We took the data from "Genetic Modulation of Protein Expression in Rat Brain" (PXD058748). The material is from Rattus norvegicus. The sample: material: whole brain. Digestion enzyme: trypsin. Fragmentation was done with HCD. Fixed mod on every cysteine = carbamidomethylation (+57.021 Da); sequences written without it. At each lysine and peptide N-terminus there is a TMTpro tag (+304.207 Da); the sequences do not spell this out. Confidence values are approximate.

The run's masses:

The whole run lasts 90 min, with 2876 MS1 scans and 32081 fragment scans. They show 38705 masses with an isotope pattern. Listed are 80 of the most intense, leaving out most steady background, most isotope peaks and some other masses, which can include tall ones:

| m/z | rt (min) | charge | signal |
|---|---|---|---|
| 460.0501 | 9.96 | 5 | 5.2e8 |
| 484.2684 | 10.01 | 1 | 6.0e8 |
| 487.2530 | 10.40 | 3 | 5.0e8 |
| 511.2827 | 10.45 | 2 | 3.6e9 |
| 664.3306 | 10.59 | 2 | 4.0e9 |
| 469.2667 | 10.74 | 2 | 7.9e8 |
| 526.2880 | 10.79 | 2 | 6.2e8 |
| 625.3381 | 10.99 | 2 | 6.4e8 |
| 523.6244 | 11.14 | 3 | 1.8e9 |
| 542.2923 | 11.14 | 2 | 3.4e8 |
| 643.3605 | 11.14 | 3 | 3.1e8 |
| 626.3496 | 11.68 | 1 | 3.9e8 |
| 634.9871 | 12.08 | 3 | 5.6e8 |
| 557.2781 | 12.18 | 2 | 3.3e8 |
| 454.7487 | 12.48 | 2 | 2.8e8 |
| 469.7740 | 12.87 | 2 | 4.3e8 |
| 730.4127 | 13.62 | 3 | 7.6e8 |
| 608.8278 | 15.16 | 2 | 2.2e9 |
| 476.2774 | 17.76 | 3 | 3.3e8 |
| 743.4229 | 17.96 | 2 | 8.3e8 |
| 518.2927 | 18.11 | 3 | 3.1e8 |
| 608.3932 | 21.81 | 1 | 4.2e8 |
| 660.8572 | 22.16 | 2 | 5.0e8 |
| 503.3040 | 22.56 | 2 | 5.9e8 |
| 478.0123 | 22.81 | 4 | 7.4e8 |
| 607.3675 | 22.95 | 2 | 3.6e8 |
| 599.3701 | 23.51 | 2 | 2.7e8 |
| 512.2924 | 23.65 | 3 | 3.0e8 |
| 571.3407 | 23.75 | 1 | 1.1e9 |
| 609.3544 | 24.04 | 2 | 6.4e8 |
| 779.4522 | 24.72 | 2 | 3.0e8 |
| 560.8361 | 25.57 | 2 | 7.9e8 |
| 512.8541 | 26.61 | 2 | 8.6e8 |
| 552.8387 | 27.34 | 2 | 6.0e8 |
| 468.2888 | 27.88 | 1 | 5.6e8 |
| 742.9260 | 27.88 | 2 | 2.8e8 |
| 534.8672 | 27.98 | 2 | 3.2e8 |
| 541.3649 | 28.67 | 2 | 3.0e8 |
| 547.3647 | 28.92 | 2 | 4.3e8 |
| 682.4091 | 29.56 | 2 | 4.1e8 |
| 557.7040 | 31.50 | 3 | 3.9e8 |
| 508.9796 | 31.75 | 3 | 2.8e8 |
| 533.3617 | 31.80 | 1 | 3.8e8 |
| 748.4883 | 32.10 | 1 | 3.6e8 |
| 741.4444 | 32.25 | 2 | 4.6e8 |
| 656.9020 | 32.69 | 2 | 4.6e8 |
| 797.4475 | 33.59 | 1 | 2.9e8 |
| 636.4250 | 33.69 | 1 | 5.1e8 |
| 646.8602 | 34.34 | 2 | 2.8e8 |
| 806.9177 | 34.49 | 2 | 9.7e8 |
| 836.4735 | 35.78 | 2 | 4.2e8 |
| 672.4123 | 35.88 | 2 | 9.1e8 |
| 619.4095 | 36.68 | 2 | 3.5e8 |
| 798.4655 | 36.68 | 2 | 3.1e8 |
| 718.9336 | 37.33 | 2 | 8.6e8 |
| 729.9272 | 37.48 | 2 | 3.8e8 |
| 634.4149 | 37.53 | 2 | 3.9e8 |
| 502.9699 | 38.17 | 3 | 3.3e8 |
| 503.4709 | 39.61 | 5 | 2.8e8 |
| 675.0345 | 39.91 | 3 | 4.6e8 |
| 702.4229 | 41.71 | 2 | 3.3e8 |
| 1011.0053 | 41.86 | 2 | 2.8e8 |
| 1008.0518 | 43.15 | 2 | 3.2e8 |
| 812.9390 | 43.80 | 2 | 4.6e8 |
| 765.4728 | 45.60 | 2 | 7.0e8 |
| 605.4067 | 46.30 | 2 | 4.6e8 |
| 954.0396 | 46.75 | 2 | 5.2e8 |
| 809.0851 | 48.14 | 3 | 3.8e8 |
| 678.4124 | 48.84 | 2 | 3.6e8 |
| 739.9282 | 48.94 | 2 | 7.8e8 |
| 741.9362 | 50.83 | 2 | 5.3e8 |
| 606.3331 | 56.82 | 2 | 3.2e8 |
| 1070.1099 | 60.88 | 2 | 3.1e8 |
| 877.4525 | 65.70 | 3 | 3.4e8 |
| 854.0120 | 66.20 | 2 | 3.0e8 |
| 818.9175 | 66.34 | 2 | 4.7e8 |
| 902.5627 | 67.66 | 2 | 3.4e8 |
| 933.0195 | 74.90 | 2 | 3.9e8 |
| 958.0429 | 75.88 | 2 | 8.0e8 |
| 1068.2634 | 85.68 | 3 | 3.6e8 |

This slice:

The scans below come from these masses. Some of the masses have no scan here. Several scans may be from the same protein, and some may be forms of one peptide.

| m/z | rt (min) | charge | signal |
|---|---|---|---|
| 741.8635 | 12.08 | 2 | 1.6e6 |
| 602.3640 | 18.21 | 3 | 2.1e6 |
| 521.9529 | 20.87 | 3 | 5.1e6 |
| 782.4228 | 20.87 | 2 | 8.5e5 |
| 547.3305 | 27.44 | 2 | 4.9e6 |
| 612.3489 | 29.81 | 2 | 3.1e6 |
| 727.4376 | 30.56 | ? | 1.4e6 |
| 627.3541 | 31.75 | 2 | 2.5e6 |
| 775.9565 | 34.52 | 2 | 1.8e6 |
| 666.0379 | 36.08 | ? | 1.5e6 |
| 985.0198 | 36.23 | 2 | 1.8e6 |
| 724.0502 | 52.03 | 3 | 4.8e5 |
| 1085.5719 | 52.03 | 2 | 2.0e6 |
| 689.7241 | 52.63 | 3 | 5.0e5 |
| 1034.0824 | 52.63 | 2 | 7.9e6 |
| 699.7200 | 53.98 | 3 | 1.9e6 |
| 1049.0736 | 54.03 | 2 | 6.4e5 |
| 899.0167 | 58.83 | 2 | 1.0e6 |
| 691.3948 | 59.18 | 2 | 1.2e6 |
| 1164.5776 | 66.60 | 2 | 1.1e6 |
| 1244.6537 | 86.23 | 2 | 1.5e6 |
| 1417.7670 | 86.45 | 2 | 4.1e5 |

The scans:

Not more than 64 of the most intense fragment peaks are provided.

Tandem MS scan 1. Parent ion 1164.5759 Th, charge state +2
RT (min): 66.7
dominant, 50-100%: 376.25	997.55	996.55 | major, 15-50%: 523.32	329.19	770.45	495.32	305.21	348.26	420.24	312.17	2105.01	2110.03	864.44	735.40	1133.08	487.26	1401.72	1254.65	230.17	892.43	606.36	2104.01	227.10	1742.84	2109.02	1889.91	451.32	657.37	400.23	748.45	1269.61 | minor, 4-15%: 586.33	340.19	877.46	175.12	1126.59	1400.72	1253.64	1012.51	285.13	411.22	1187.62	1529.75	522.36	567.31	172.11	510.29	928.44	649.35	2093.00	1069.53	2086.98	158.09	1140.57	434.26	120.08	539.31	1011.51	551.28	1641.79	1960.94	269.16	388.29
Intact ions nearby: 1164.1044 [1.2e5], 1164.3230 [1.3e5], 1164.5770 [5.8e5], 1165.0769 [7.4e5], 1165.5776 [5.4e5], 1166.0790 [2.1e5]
Ranked matches:
1. AFM[Oxidation]EEFGAEPELAVSAPGR, 0.99
Protein: Galactokinase (Galk1, A0A8I6ARU6)
Annotation: {"imm. F": 120.08, "y1-NH3": 158.09, "y1": 175.12, "int. EP": 227.10, "intact tag": 305.21, "y3-NH3": 312.17, "y3": 329.19, "int. PEL": 340.19, "a1": 348.26, "b1": 376.25, "y4": 400.23, "int. PELA": 411.22, "y5": 487.26, "a2": 495.32, "int. PELAV": 510.29, "b2": 523.32, "y6": 586.33, "b3-CH4SO": 606.36, "y7": 657.37, "b4-CH4SO": 735.40, "y8": 770.45, "b5-CH4SO": 864.44, "b5": 928.44, "y10": 996.55, "y10 isotope": 997.55, "b6-CH4SO": 1011.51, "y13": 1253.64, "y14": 1400.72, "y15": 1529.75, "y16-NH3": 1641.79}

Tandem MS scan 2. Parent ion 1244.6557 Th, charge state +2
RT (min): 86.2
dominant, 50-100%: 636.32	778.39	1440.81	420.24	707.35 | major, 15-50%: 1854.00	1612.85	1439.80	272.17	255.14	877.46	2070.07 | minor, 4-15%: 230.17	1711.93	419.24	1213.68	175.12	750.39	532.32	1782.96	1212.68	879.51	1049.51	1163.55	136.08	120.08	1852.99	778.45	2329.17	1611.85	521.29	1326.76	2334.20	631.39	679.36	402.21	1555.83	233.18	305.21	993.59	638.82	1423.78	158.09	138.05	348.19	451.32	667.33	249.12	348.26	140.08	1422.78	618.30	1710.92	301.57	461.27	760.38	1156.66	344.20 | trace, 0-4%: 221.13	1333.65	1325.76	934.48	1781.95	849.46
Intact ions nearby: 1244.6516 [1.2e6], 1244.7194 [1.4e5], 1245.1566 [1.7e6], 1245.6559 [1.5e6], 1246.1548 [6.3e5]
Ranked matches:
1. DTDAAVGDNIGYITFVLFPR, 0.99
Protein: Actin-related protein 2/3 complex subunit 2 (Arpc2, P85970)
Annotation: {"imm. F": 120.08, "imm. Y": 136.08, "y1-NH3": 158.09, "y1": 175.12, "int. TF-CO": 221.13, "int. TF": 249.12, "y2-NH3": 255.14, "y2": 272.17, "intact tag": 305.21, "int. TFV": 348.19, "y3-NH3": 402.21, "y3": 419.24, "b1": 420.24, "int. ITFV": 461.27, "b2": 521.29, "y4": 532.32, "b3-H2O": 618.30, "y5": 631.39, "b3": 636.32, "a4": 679.36, "b4": 707.35, "a5": 750.39, "b5-H2O": 760.38, "b5": 778.39, "y6": 778.45, "a6": 849.46, "b6": 877.46, "y7": 879.51, "b7": 934.48, "b8": 1049.51, "b9": 1163.55, "y10": 1212.68, "y10 isotope": 1213.68, "y11": 1325.76, "b11": 1333.65, "y12-NH3": 1422.78, "y12-NH3 isotope": 1423.78, "y12": 1439.80, "y14": 1611.85, "y15": 1710.92, "y16": 1781.95, "y17": 1852.99, "b17": 2070.07}

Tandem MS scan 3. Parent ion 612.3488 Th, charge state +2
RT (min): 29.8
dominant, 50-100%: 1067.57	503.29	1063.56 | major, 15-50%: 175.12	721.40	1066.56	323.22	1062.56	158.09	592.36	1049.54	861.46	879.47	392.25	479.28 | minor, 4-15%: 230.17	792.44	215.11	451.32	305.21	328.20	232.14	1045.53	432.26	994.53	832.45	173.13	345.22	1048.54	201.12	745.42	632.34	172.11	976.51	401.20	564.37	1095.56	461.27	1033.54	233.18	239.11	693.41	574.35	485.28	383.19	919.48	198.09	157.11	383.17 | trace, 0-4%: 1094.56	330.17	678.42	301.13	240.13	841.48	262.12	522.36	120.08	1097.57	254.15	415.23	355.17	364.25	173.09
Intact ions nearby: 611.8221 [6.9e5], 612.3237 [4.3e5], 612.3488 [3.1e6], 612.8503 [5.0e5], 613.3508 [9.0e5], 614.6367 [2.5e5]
Ranked matches:
1. SSLEASLGR, 0.99
Protein: Coiled-coil domain containing 177 (Ccdc177, D4A8V2)
Annotation: {"y1-H2O": 157.11, "y1-NH3": 158.09, "int. SL-CO": 173.13, "y1": 175.12, "int. SL": 201.12, "y2-NH3": 215.11, "y2": 232.14, "intact tag": 305.21, "y3-NH3": 328.20, "int. SLE": 330.17, "y3": 345.22, "a1": 364.25, "b1": 392.25, "int. SLEA": 401.20, "y4-NH3": 415.23, "y4": 432.26, "b2-H2O": 461.27, "b2": 479.28, "y5-H2O": 485.28, "y5": 503.29, "a3": 564.37, "b3-H2O": 574.35, "b3": 592.36, "y6": 632.34, "a4": 693.41, "b4": 721.40, "y7": 745.42, "b5": 792.44, "y8": 832.45, "b6-H2O": 861.46, "b6": 879.47}

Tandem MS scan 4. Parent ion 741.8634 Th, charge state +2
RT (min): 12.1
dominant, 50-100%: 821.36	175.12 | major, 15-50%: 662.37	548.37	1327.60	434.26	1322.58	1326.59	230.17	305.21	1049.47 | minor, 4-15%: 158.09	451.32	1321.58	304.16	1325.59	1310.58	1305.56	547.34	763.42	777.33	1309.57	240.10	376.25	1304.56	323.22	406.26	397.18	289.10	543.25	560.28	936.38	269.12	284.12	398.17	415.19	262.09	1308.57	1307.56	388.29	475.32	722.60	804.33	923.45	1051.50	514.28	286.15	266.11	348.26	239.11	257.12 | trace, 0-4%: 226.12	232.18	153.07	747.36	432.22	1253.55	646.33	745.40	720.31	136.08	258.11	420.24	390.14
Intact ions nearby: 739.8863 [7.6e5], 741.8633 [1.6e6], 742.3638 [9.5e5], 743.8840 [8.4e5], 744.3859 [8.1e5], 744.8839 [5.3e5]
Ranked matches:
1. ELDTCQQER, 0.99
Protein: Coiled-coil domain containing 149 (Ccdc149, A0A8I6ARX4)
Annotation: {"y1-NH3": 158.09, "y1": 175.12, "int. QE-H2O": 240.10, "int. QQ": 257.12, "int. QE": 258.11, "int. TC": 262.09, "y2-H2O": 286.15, "int. CQ": 289.10, "y2": 304.16, "intact tag": 305.21, "int. TCQ": 390.14, "a1": 406.26, "y3-NH3": 415.19, "y3": 432.22, "b1": 434.26, "y4-NH3": 543.25, "b2": 547.34, "y4": 560.28, "b3": 662.37, "y5": 720.31, "b4-H2O": 745.40, "b4": 763.42, "y6-NH3": 804.33, "y6": 821.36, "b5": 923.45, "y7": 936.38, "y8": 1049.47, "b6": 1051.50}

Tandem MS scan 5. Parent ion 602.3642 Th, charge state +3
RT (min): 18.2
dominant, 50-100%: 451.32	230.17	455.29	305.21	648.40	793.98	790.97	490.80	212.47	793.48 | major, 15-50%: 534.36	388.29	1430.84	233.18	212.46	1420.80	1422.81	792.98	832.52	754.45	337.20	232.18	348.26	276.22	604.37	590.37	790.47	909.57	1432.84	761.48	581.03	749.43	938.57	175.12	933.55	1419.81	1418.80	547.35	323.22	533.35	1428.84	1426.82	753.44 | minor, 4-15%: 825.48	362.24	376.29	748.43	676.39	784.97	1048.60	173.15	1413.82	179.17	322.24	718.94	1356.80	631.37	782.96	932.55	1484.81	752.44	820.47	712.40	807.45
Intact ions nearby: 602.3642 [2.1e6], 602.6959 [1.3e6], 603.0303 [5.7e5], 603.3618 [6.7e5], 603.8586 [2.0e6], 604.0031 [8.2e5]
Ranked matches:
1. DKGAICTK, 0.35
Protein: Megakaryocyte-associated tyrosine-protein kinase (Matk, P41243), if the peptide is right
Annotation: {"intact tag": 305.21, "y1": 451.32, "b3 2+": 455.29, "b4 2+": 490.80, "y2-H2O": 534.36, "b5 2+": 547.35, "y3": 712.40, "y4": 825.48, "b3": 909.57}

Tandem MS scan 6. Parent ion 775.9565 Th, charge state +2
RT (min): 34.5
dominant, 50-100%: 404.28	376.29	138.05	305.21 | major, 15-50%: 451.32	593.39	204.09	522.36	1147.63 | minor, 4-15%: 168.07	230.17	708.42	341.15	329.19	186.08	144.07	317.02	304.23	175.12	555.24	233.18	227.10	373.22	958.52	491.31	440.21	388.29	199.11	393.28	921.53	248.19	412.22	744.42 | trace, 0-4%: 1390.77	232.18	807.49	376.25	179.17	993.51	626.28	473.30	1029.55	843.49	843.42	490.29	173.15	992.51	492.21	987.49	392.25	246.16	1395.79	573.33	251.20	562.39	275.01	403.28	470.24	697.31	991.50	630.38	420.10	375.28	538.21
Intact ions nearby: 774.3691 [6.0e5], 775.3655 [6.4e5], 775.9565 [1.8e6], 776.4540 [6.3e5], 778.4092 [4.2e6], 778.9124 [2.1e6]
Ranked matches:
1. VPENVDAAK, 0.99
Protein: NBAS subunit of NRZ tethering complex (Nbas, F1M0U5)
Annotation: {"int. PE-CO": 199.11, "int. PE": 227.10, "intact tag": 305.21, "int. PEN": 341.15, "a1": 376.29, "b1": 404.28, "int. PENV": 440.21, "y1": 451.32, "y2": 522.36, "int. PENVD": 555.24, "y3": 593.39, "int. PENVDA": 626.28, "b3": 630.38, "y4": 708.42, "b4": 744.42, "y5": 807.49, "b5": 843.49, "y6": 921.53, "b6": 958.52, "b7": 1029.55, "y8": 1147.63}

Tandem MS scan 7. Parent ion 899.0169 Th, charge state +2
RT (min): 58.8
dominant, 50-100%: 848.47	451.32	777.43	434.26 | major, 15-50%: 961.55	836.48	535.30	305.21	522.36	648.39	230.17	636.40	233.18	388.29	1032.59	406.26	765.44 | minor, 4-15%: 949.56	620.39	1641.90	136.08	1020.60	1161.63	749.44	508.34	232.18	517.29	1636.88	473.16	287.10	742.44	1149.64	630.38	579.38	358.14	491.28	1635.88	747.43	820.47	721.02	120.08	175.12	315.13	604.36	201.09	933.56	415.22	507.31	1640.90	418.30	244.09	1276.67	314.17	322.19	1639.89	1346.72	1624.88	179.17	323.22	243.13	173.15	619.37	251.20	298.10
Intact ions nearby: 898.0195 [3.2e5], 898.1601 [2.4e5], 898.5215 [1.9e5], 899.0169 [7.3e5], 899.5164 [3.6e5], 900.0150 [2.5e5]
Ranked matches:
1. ETLEAIAENAK, 0.99
Protein: CCA tRNA nucleotidyltransferase 1, mitochondrial (Trnt1, Q4VBH2)
Annotation: {"int. EA": 201.09, "int. LE": 243.13, "int. EN": 244.09, "intact tag": 305.21, "int. LEA": 314.17, "int. AEN": 315.13, "a1": 406.26, "int. TLEA": 415.22, "b1": 434.26, "y1": 451.32, "a2": 507.31, "b2-H2O": 517.29, "y2": 522.36, "b2": 535.30, "y3-NH3": 619.37, "a3": 620.39, "b3-H2O": 630.38, "y3": 636.40, "b3": 648.39, "y4-H2O": 747.43, "a4": 749.44, "y4": 765.44, "b4": 777.43, "a5": 820.47, "y5": 836.48, "b5": 848.47, "a6": 933.56, "y6": 949.56, "b6": 961.55, "y7": 1020.60, "b7": 1032.59, "y8": 1149.64, "b8": 1161.63, "b10": 1346.72}

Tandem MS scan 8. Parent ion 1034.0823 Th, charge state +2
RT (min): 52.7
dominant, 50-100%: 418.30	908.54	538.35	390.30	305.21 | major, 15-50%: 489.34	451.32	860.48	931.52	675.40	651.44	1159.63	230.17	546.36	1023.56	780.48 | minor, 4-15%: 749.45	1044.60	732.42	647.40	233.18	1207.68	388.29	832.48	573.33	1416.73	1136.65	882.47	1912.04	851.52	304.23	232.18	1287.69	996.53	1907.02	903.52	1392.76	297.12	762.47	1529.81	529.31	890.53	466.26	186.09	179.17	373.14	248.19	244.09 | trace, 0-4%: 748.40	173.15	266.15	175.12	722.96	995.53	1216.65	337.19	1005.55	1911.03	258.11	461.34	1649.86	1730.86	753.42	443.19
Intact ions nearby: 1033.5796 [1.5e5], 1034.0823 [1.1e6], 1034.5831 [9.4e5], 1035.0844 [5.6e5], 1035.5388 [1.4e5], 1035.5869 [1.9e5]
Ranked matches:
1. LAGEGQAIDGAELSK, 0.99
Protein: WD repeat-containing protein 37 (Wdr37, A0ABK0LE87)
Annotation: {"int. GQ": 186.09, "int. GEG": 244.09, "int. AGE": 258.11, "intact tag": 305.21, "int. DGAE": 373.14, "a1": 390.30, "b1": 418.30, "y1": 451.32, "a2": 461.34, "b2": 489.34, "y2": 538.35, "b3": 546.36, "a4": 647.40, "y3": 651.44, "b4": 675.40, "b5": 732.42, "y4-H2O": 762.47, "y4": 780.48, "a6": 832.48, "y5": 851.52, "b6": 860.48, "y6-H2O": 890.53, "a7": 903.52, "y6": 908.54, "b7": 931.52, "y7-H2O": 1005.55, "y7": 1023.56, "b8": 1044.60, "y8": 1136.65, "b9": 1159.63, "y9": 1207.68, "b10": 1216.65, "b11": 1287.69, "y11": 1392.76, "b12": 1416.73, "b13": 1529.81, "y14": 1649.86}

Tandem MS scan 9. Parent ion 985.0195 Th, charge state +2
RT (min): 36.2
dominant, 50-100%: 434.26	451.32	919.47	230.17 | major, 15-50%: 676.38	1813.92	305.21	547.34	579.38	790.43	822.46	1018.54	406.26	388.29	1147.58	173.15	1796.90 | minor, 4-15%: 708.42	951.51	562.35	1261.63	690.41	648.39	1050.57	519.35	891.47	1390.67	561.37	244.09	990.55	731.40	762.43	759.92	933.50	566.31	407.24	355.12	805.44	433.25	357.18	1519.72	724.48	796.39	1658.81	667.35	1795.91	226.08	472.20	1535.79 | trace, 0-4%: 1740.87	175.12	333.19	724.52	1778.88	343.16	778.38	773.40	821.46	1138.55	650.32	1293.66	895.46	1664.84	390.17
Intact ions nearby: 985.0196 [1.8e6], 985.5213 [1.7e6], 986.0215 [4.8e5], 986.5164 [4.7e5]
Ranked matches:
1. ELENEVENEQK, 0.99
Protein: Myosin-4 (Myh4, Q29RW1)
Annotation: {"int. EN-H2O": 226.08, "int. EN": 244.09, "intact tag": 305.21, "int. NEV": 343.16, "int. LEN": 357.18, "a1": 406.26, "b1": 434.26, "y1": 451.32, "int. ENEV": 472.20, "a2": 519.35, "b2": 547.34, "y2-H2O": 561.37, "y2-NH3": 562.35, "y2": 579.38, "a3": 648.39, "b3": 676.38, "y3-H2O": 690.41, "y3": 708.42, "a4": 762.43, "b4-NH3": 773.40, "b4": 790.43, "y4-NH3": 805.44, "y4": 822.46, "a5": 891.47, "b5": 919.47, "y5-H2O": 933.50, "y5": 951.51, "a6": 990.55, "b6": 1018.54, "y6": 1050.57, "b7": 1147.58, "b8": 1261.63, "y8": 1293.66, "b9": 1390.67, "y10": 1535.79}

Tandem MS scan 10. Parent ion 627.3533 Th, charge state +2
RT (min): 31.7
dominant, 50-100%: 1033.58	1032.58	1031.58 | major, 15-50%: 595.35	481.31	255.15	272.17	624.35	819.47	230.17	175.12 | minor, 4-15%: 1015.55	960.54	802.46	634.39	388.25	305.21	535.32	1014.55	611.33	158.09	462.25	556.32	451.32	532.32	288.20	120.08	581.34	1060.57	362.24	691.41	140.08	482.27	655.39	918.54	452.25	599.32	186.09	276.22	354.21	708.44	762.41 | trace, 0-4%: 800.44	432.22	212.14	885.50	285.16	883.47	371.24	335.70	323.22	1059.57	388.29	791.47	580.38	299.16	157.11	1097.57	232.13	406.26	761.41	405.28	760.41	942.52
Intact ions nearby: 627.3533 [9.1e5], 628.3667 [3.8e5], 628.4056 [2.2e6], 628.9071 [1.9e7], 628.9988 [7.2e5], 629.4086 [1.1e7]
Ranked matches:
1. M[Oxidation]FVGQVPR, 0.99
Protein: CUGBP Elav-like family member 1 (Celf1, Q4QQT3)
Annotation: {"imm. F": 120.08, "y1-H2O": 157.11, "y1-NH3": 158.09, "y1": 175.12, "y2-NH3": 255.15, "y2": 272.17, "intact tag": 305.21, "y3-NH3": 354.21, "y3": 371.24, "b1": 452.25, "y4-NH3": 482.27, "b2-CH4SO": 535.32, "y5": 556.32, "p-CH4SO 2+": 595.35, "b2": 599.32, "b3-CH4SO": 634.39, "y6": 655.39, "b4-CH4SO": 691.41, "y7": 802.46, "b5-CH4SO": 819.47, "b5": 883.47, "b6-CH4SO": 918.54}

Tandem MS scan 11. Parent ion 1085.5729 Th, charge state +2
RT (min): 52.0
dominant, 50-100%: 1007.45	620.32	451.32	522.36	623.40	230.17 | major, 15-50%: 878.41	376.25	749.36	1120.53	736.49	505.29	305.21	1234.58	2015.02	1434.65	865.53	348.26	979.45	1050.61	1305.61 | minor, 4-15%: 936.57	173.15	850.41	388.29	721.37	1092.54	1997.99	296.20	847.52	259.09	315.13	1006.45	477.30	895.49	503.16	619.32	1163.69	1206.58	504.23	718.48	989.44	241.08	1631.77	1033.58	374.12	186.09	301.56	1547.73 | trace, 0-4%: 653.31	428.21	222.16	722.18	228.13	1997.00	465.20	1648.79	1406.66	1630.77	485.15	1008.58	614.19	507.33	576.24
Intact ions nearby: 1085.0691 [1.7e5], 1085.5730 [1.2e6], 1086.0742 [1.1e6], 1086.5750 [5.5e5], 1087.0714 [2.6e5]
Ranked matches:
1. AEDEEEINAELTAK, 0.99
Protein: Myosin-4 (Myh4, Q29RW1) (or a close relative)
Annotation: {"int. NA": 186.09, "int. IN": 228.13, "int. EE-H2O": 241.08, "int. EE": 259.09, "intact tag": 305.21, "int. NAE": 315.13, "a1": 348.26, "int. EDE": 374.12, "b1": 376.25, "int. EINA": 428.21, "y1": 451.32, "a2": 477.30, "int. EDEE": 503.16, "b2": 505.29, "y2": 522.36, "b3": 620.32, "y3": 623.40, "y4-H2O": 718.48, "a4": 721.37, "y4": 736.49, "b4": 749.36, "y5-H2O": 847.52, "a5": 850.41, "y5": 865.53, "b5": 878.41, "y6": 936.57, "a6": 979.45, "b6-H2O": 989.44, "b6": 1007.45, "y7-NH3": 1033.58, "y7": 1050.61, "a7": 1092.54, "b7": 1120.53, "y8": 1163.69, "a8": 1206.58, "b8": 1234.58, "b9": 1305.61, "a10": 1406.66, "b10": 1434.65, "b11": 1547.73, "b12-H2O": 1630.77, "b12-NH3": 1631.77, "b12": 1648.79}

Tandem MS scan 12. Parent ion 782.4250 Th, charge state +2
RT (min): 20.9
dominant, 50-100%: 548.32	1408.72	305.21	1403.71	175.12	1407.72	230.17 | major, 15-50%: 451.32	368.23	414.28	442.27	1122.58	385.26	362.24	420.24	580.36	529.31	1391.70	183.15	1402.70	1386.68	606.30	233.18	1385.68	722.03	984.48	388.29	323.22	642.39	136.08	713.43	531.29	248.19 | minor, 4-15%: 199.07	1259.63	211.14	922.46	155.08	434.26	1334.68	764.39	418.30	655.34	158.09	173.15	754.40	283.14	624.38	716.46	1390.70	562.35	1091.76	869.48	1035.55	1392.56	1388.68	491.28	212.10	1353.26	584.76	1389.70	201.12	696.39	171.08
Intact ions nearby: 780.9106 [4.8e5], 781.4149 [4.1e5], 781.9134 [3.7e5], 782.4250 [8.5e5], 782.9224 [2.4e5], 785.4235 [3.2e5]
Ranked matches:
1. HSLASSEYPIR, 0.99
Protein: Galactokinase (Galk1, A0A8I6ARU6)
Annotation: {"imm. Y": 136.08, "y1-NH3": 158.09, "y1": 175.12, "intact tag": 305.21, "y3-NH3": 368.23, "y3": 385.26, "a1": 414.28, "b1": 442.27, "b2": 529.31, "y4-NH3": 531.29, "y4": 548.32, "b3-H2O": 624.38, "b3": 642.39, "b4": 713.43, "y6": 764.39, "b6-H2O": 869.48, "y8": 922.46, "y9": 1035.55, "y10": 1122.58}

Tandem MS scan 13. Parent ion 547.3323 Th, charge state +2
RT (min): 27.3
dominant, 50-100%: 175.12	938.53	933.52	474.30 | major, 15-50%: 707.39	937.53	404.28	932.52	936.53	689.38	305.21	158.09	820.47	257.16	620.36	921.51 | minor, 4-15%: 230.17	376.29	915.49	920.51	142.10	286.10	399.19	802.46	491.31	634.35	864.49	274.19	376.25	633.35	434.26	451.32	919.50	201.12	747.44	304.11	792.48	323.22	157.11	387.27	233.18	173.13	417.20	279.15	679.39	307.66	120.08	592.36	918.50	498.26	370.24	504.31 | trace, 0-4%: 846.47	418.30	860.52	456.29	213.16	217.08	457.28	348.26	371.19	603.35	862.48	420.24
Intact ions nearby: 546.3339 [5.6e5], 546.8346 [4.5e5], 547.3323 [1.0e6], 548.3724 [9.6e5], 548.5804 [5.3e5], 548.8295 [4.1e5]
Ranked matches:
1. VSESLVR, 0.99
Protein: E3 ubiquitin-protein ligase UBR4 (Ubr4, Q2TL32)
Annotation: {"y1-H2O": 157.11, "y1-NH3": 158.09, "int. SL-CO": 173.13, "y1": 175.12, "int. SL": 201.12, "int. LV": 213.16, "int. SE": 217.08, "y2-NH3": 257.16, "y2": 274.19, "int. SES-H2O": 286.10, "int. SES": 304.11, "intact tag": 305.21, "y3-NH3": 370.24, "a1": 376.29, "y3": 387.27, "b1": 404.28, "int. SESL": 417.20, "y4-H2O": 456.29, "y4-NH3": 457.28, "y4": 474.30, "b2": 491.31, "a3": 592.36, "y5": 603.35, "b3": 620.36, "a4": 679.39, "b4-H2O": 689.38, "b4": 707.39, "a5": 792.48, "b5-H2O": 802.46, "b5": 820.47}

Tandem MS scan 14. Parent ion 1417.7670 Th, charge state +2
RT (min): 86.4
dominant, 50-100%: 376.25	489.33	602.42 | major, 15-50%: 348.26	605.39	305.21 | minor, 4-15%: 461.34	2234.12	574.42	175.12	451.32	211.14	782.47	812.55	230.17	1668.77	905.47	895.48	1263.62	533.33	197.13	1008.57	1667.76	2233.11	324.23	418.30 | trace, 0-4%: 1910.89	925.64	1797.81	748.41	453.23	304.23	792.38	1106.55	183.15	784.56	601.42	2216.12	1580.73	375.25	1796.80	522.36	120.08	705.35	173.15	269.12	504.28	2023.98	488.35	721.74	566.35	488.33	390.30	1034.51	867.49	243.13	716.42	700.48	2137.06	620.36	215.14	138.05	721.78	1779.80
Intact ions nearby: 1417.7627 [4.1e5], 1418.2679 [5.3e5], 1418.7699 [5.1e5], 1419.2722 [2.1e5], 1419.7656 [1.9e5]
Ranked matches:
1. ALLPLLLESSTESAAEISSNSLER, 0.99
Protein: E3 ubiquitin-protein ligase UBR4 (Ubr4, Q2TL32)
Annotation: {"y1": 175.12, "int. LP-CO": 183.15, "int. LP": 211.14, "int. LE-CO": 215.14, "int. LE": 243.13, "intact tag": 305.21, "int. LLP": 324.23, "a1": 348.26, "b1": 376.25, "a2": 461.34, "b2": 489.33, "y4": 504.28, "int. PLLLE": 566.35, "a3": 574.42, "b3": 602.42, "y6": 705.35, "a5": 784.56, "y7": 792.38, "b5": 812.55, "y8": 905.47, "b6": 925.64, "y9": 1034.51, "y12": 1263.62, "y15": 1580.73, "y16": 1667.76, "y16 isotope": 1668.77, "y17-NH3": 1779.80, "y17": 1796.80, "y17 isotope": 1797.81, "y21": 2233.11}

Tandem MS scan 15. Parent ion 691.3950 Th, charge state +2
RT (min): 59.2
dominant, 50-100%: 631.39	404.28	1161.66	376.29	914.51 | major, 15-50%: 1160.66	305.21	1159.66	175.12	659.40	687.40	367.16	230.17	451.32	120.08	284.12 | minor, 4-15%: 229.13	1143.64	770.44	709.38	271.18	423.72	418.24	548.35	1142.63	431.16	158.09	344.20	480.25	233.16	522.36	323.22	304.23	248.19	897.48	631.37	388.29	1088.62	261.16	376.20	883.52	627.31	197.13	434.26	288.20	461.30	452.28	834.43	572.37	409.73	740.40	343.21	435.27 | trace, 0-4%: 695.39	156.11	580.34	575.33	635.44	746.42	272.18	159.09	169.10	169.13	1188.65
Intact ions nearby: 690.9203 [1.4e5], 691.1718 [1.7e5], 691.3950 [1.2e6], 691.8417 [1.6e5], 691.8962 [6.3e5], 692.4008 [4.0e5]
Ranked matches:
1. VPADM[Oxidation]IFLR, 0.95
Protein: Phospholipid-transporting ATPase (Atp9a, A0A8I6GI47)
Annotation: {"imm. F": 120.08, "y1-NH3": 158.09, "y1": 175.12, "y2-NH3": 271.18, "int. PAD": 284.12, "y2": 288.20, "intact tag": 305.21, "a1": 376.29, "b1": 404.28, "y3-NH3": 418.24, "int. PADM[Oxidation]": 431.16, "y3": 435.27, "y4": 548.35, "b3": 572.37, "y5-CH4SO": 631.39, "p-CH4SO 2+": 659.40, "b4": 687.40, "y5": 695.39, "y6-CH4SO": 746.42, "b5-CH4SO": 770.44, "b5": 834.43, "b6-CH4SO": 883.52, "y8-CH4SO": 914.51}

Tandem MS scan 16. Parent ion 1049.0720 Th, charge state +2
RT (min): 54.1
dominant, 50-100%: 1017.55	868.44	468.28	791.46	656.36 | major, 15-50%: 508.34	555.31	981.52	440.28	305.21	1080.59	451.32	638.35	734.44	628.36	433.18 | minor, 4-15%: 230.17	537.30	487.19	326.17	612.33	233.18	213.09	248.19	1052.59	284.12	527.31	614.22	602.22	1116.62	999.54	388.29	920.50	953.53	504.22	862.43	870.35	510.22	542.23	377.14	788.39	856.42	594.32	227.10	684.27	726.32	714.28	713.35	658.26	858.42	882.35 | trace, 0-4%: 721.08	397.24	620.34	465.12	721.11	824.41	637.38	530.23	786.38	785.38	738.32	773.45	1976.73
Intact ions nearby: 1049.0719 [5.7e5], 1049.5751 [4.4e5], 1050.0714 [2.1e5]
Ranked matches:
1. YSTPDLVPEGPEGK, 0.99
Protein: Chromodomain-helicase-DNA-binding protein 5 (Chd5, D3ZD32)
Annotation: {"int. PD": 213.09, "int. PE": 227.10, "int. PEG": 284.12, "intact tag": 305.21, "int. PDL": 326.17, "a1": 440.28, "y1": 451.32, "b1": 468.28, "y2": 508.34, "int. PEGPE": 510.22, "a2": 527.31, "b2-H2O": 537.30, "b2": 555.31, "a3": 628.36, "y3": 637.38, "b3-H2O": 638.35, "b3": 656.36, "y4": 734.44, "y5-H2O": 773.45, "y5": 791.46, "b5": 868.44, "y6": 920.50, "a6": 953.53, "b6": 981.52, "y7-H2O": 999.54, "y7": 1017.55, "a7": 1052.59, "b7": 1080.59, "y8": 1116.62}

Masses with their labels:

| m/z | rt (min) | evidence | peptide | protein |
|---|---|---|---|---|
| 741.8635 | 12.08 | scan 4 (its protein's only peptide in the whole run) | ELDTCQQER | Ccdc149 (rests on one peptide) |
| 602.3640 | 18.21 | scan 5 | DKGAICTK (only a guess) | Matk, if the peptide is right |
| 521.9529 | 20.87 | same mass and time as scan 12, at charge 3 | HSLASSEYPIR | Galk1 |
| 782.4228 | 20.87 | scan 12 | HSLASSEYPIR | Galk1 |
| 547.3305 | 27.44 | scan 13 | VSESLVR | Ubr4 |
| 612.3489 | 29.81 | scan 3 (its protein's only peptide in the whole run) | SSLEASLGR | Ccdc177 (rests on one peptide) |
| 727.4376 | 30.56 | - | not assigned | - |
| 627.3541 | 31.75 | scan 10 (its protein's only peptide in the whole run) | M[Oxidation]FVGQVPR | Celf1 (rests on one peptide) |
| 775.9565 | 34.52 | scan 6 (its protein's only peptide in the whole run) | VPENVDAAK | Nbas (rests on one peptide) |
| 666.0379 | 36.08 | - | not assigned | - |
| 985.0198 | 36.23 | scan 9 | ELENEVENEQK | Myh4 |
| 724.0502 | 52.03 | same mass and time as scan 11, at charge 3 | AEDEEEINAELTAK | Myh4 (or a close relative) |
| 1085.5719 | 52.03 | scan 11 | AEDEEEINAELTAK | Myh4 (or a close relative) |
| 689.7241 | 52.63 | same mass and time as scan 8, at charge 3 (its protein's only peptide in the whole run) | LAGEGQAIDGAELSK | Wdr37 (rests on one peptide) |
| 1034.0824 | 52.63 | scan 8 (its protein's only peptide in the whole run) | LAGEGQAIDGAELSK | Wdr37 (rests on one peptide) |
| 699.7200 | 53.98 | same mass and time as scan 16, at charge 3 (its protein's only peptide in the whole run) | YSTPDLVPEGPEGK | Chd5 (rests on one peptide) |
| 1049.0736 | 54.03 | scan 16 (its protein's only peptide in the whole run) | YSTPDLVPEGPEGK | Chd5 (rests on one peptide) |
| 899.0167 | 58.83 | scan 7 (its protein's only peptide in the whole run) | ETLEAIAENAK | Trnt1 (rests on one peptide) |
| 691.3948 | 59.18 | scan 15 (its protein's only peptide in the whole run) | VPADM[Oxidation]IFLR | Atp9a (rests on one peptide) |
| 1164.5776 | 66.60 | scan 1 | AFM[Oxidation]EEFGAEPELAVSAPGR | Galk1 |
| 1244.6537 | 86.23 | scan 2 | DTDAAVGDNIGYITFVLFPR | Arpc2 |
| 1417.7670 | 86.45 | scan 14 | ALLPLLLESSTESAAEISSNSLER | Ubr4 |

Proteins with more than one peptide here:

- Scans 1 and 12: 2 peptides of Galactokinase (Galk1, A0A8I6ARU6). These scans cover residues 19-37 and 229-239 of its 441 residues.
- Scans 9 and 11: 2 peptides of Myosin-4 (Myh4, Q29RW1). These scans cover residues 930-943 and 1825-1835 of its 1939 residues. 1 of the peptides could also come from a close relative.
- Scans 13 and 14: 2 peptides of E3 ubiquitin-protein ligase UBR4 (Ubr4, Q2TL32). These scans cover residues 1314-1337 and 1752-1758 of its 5194 residues.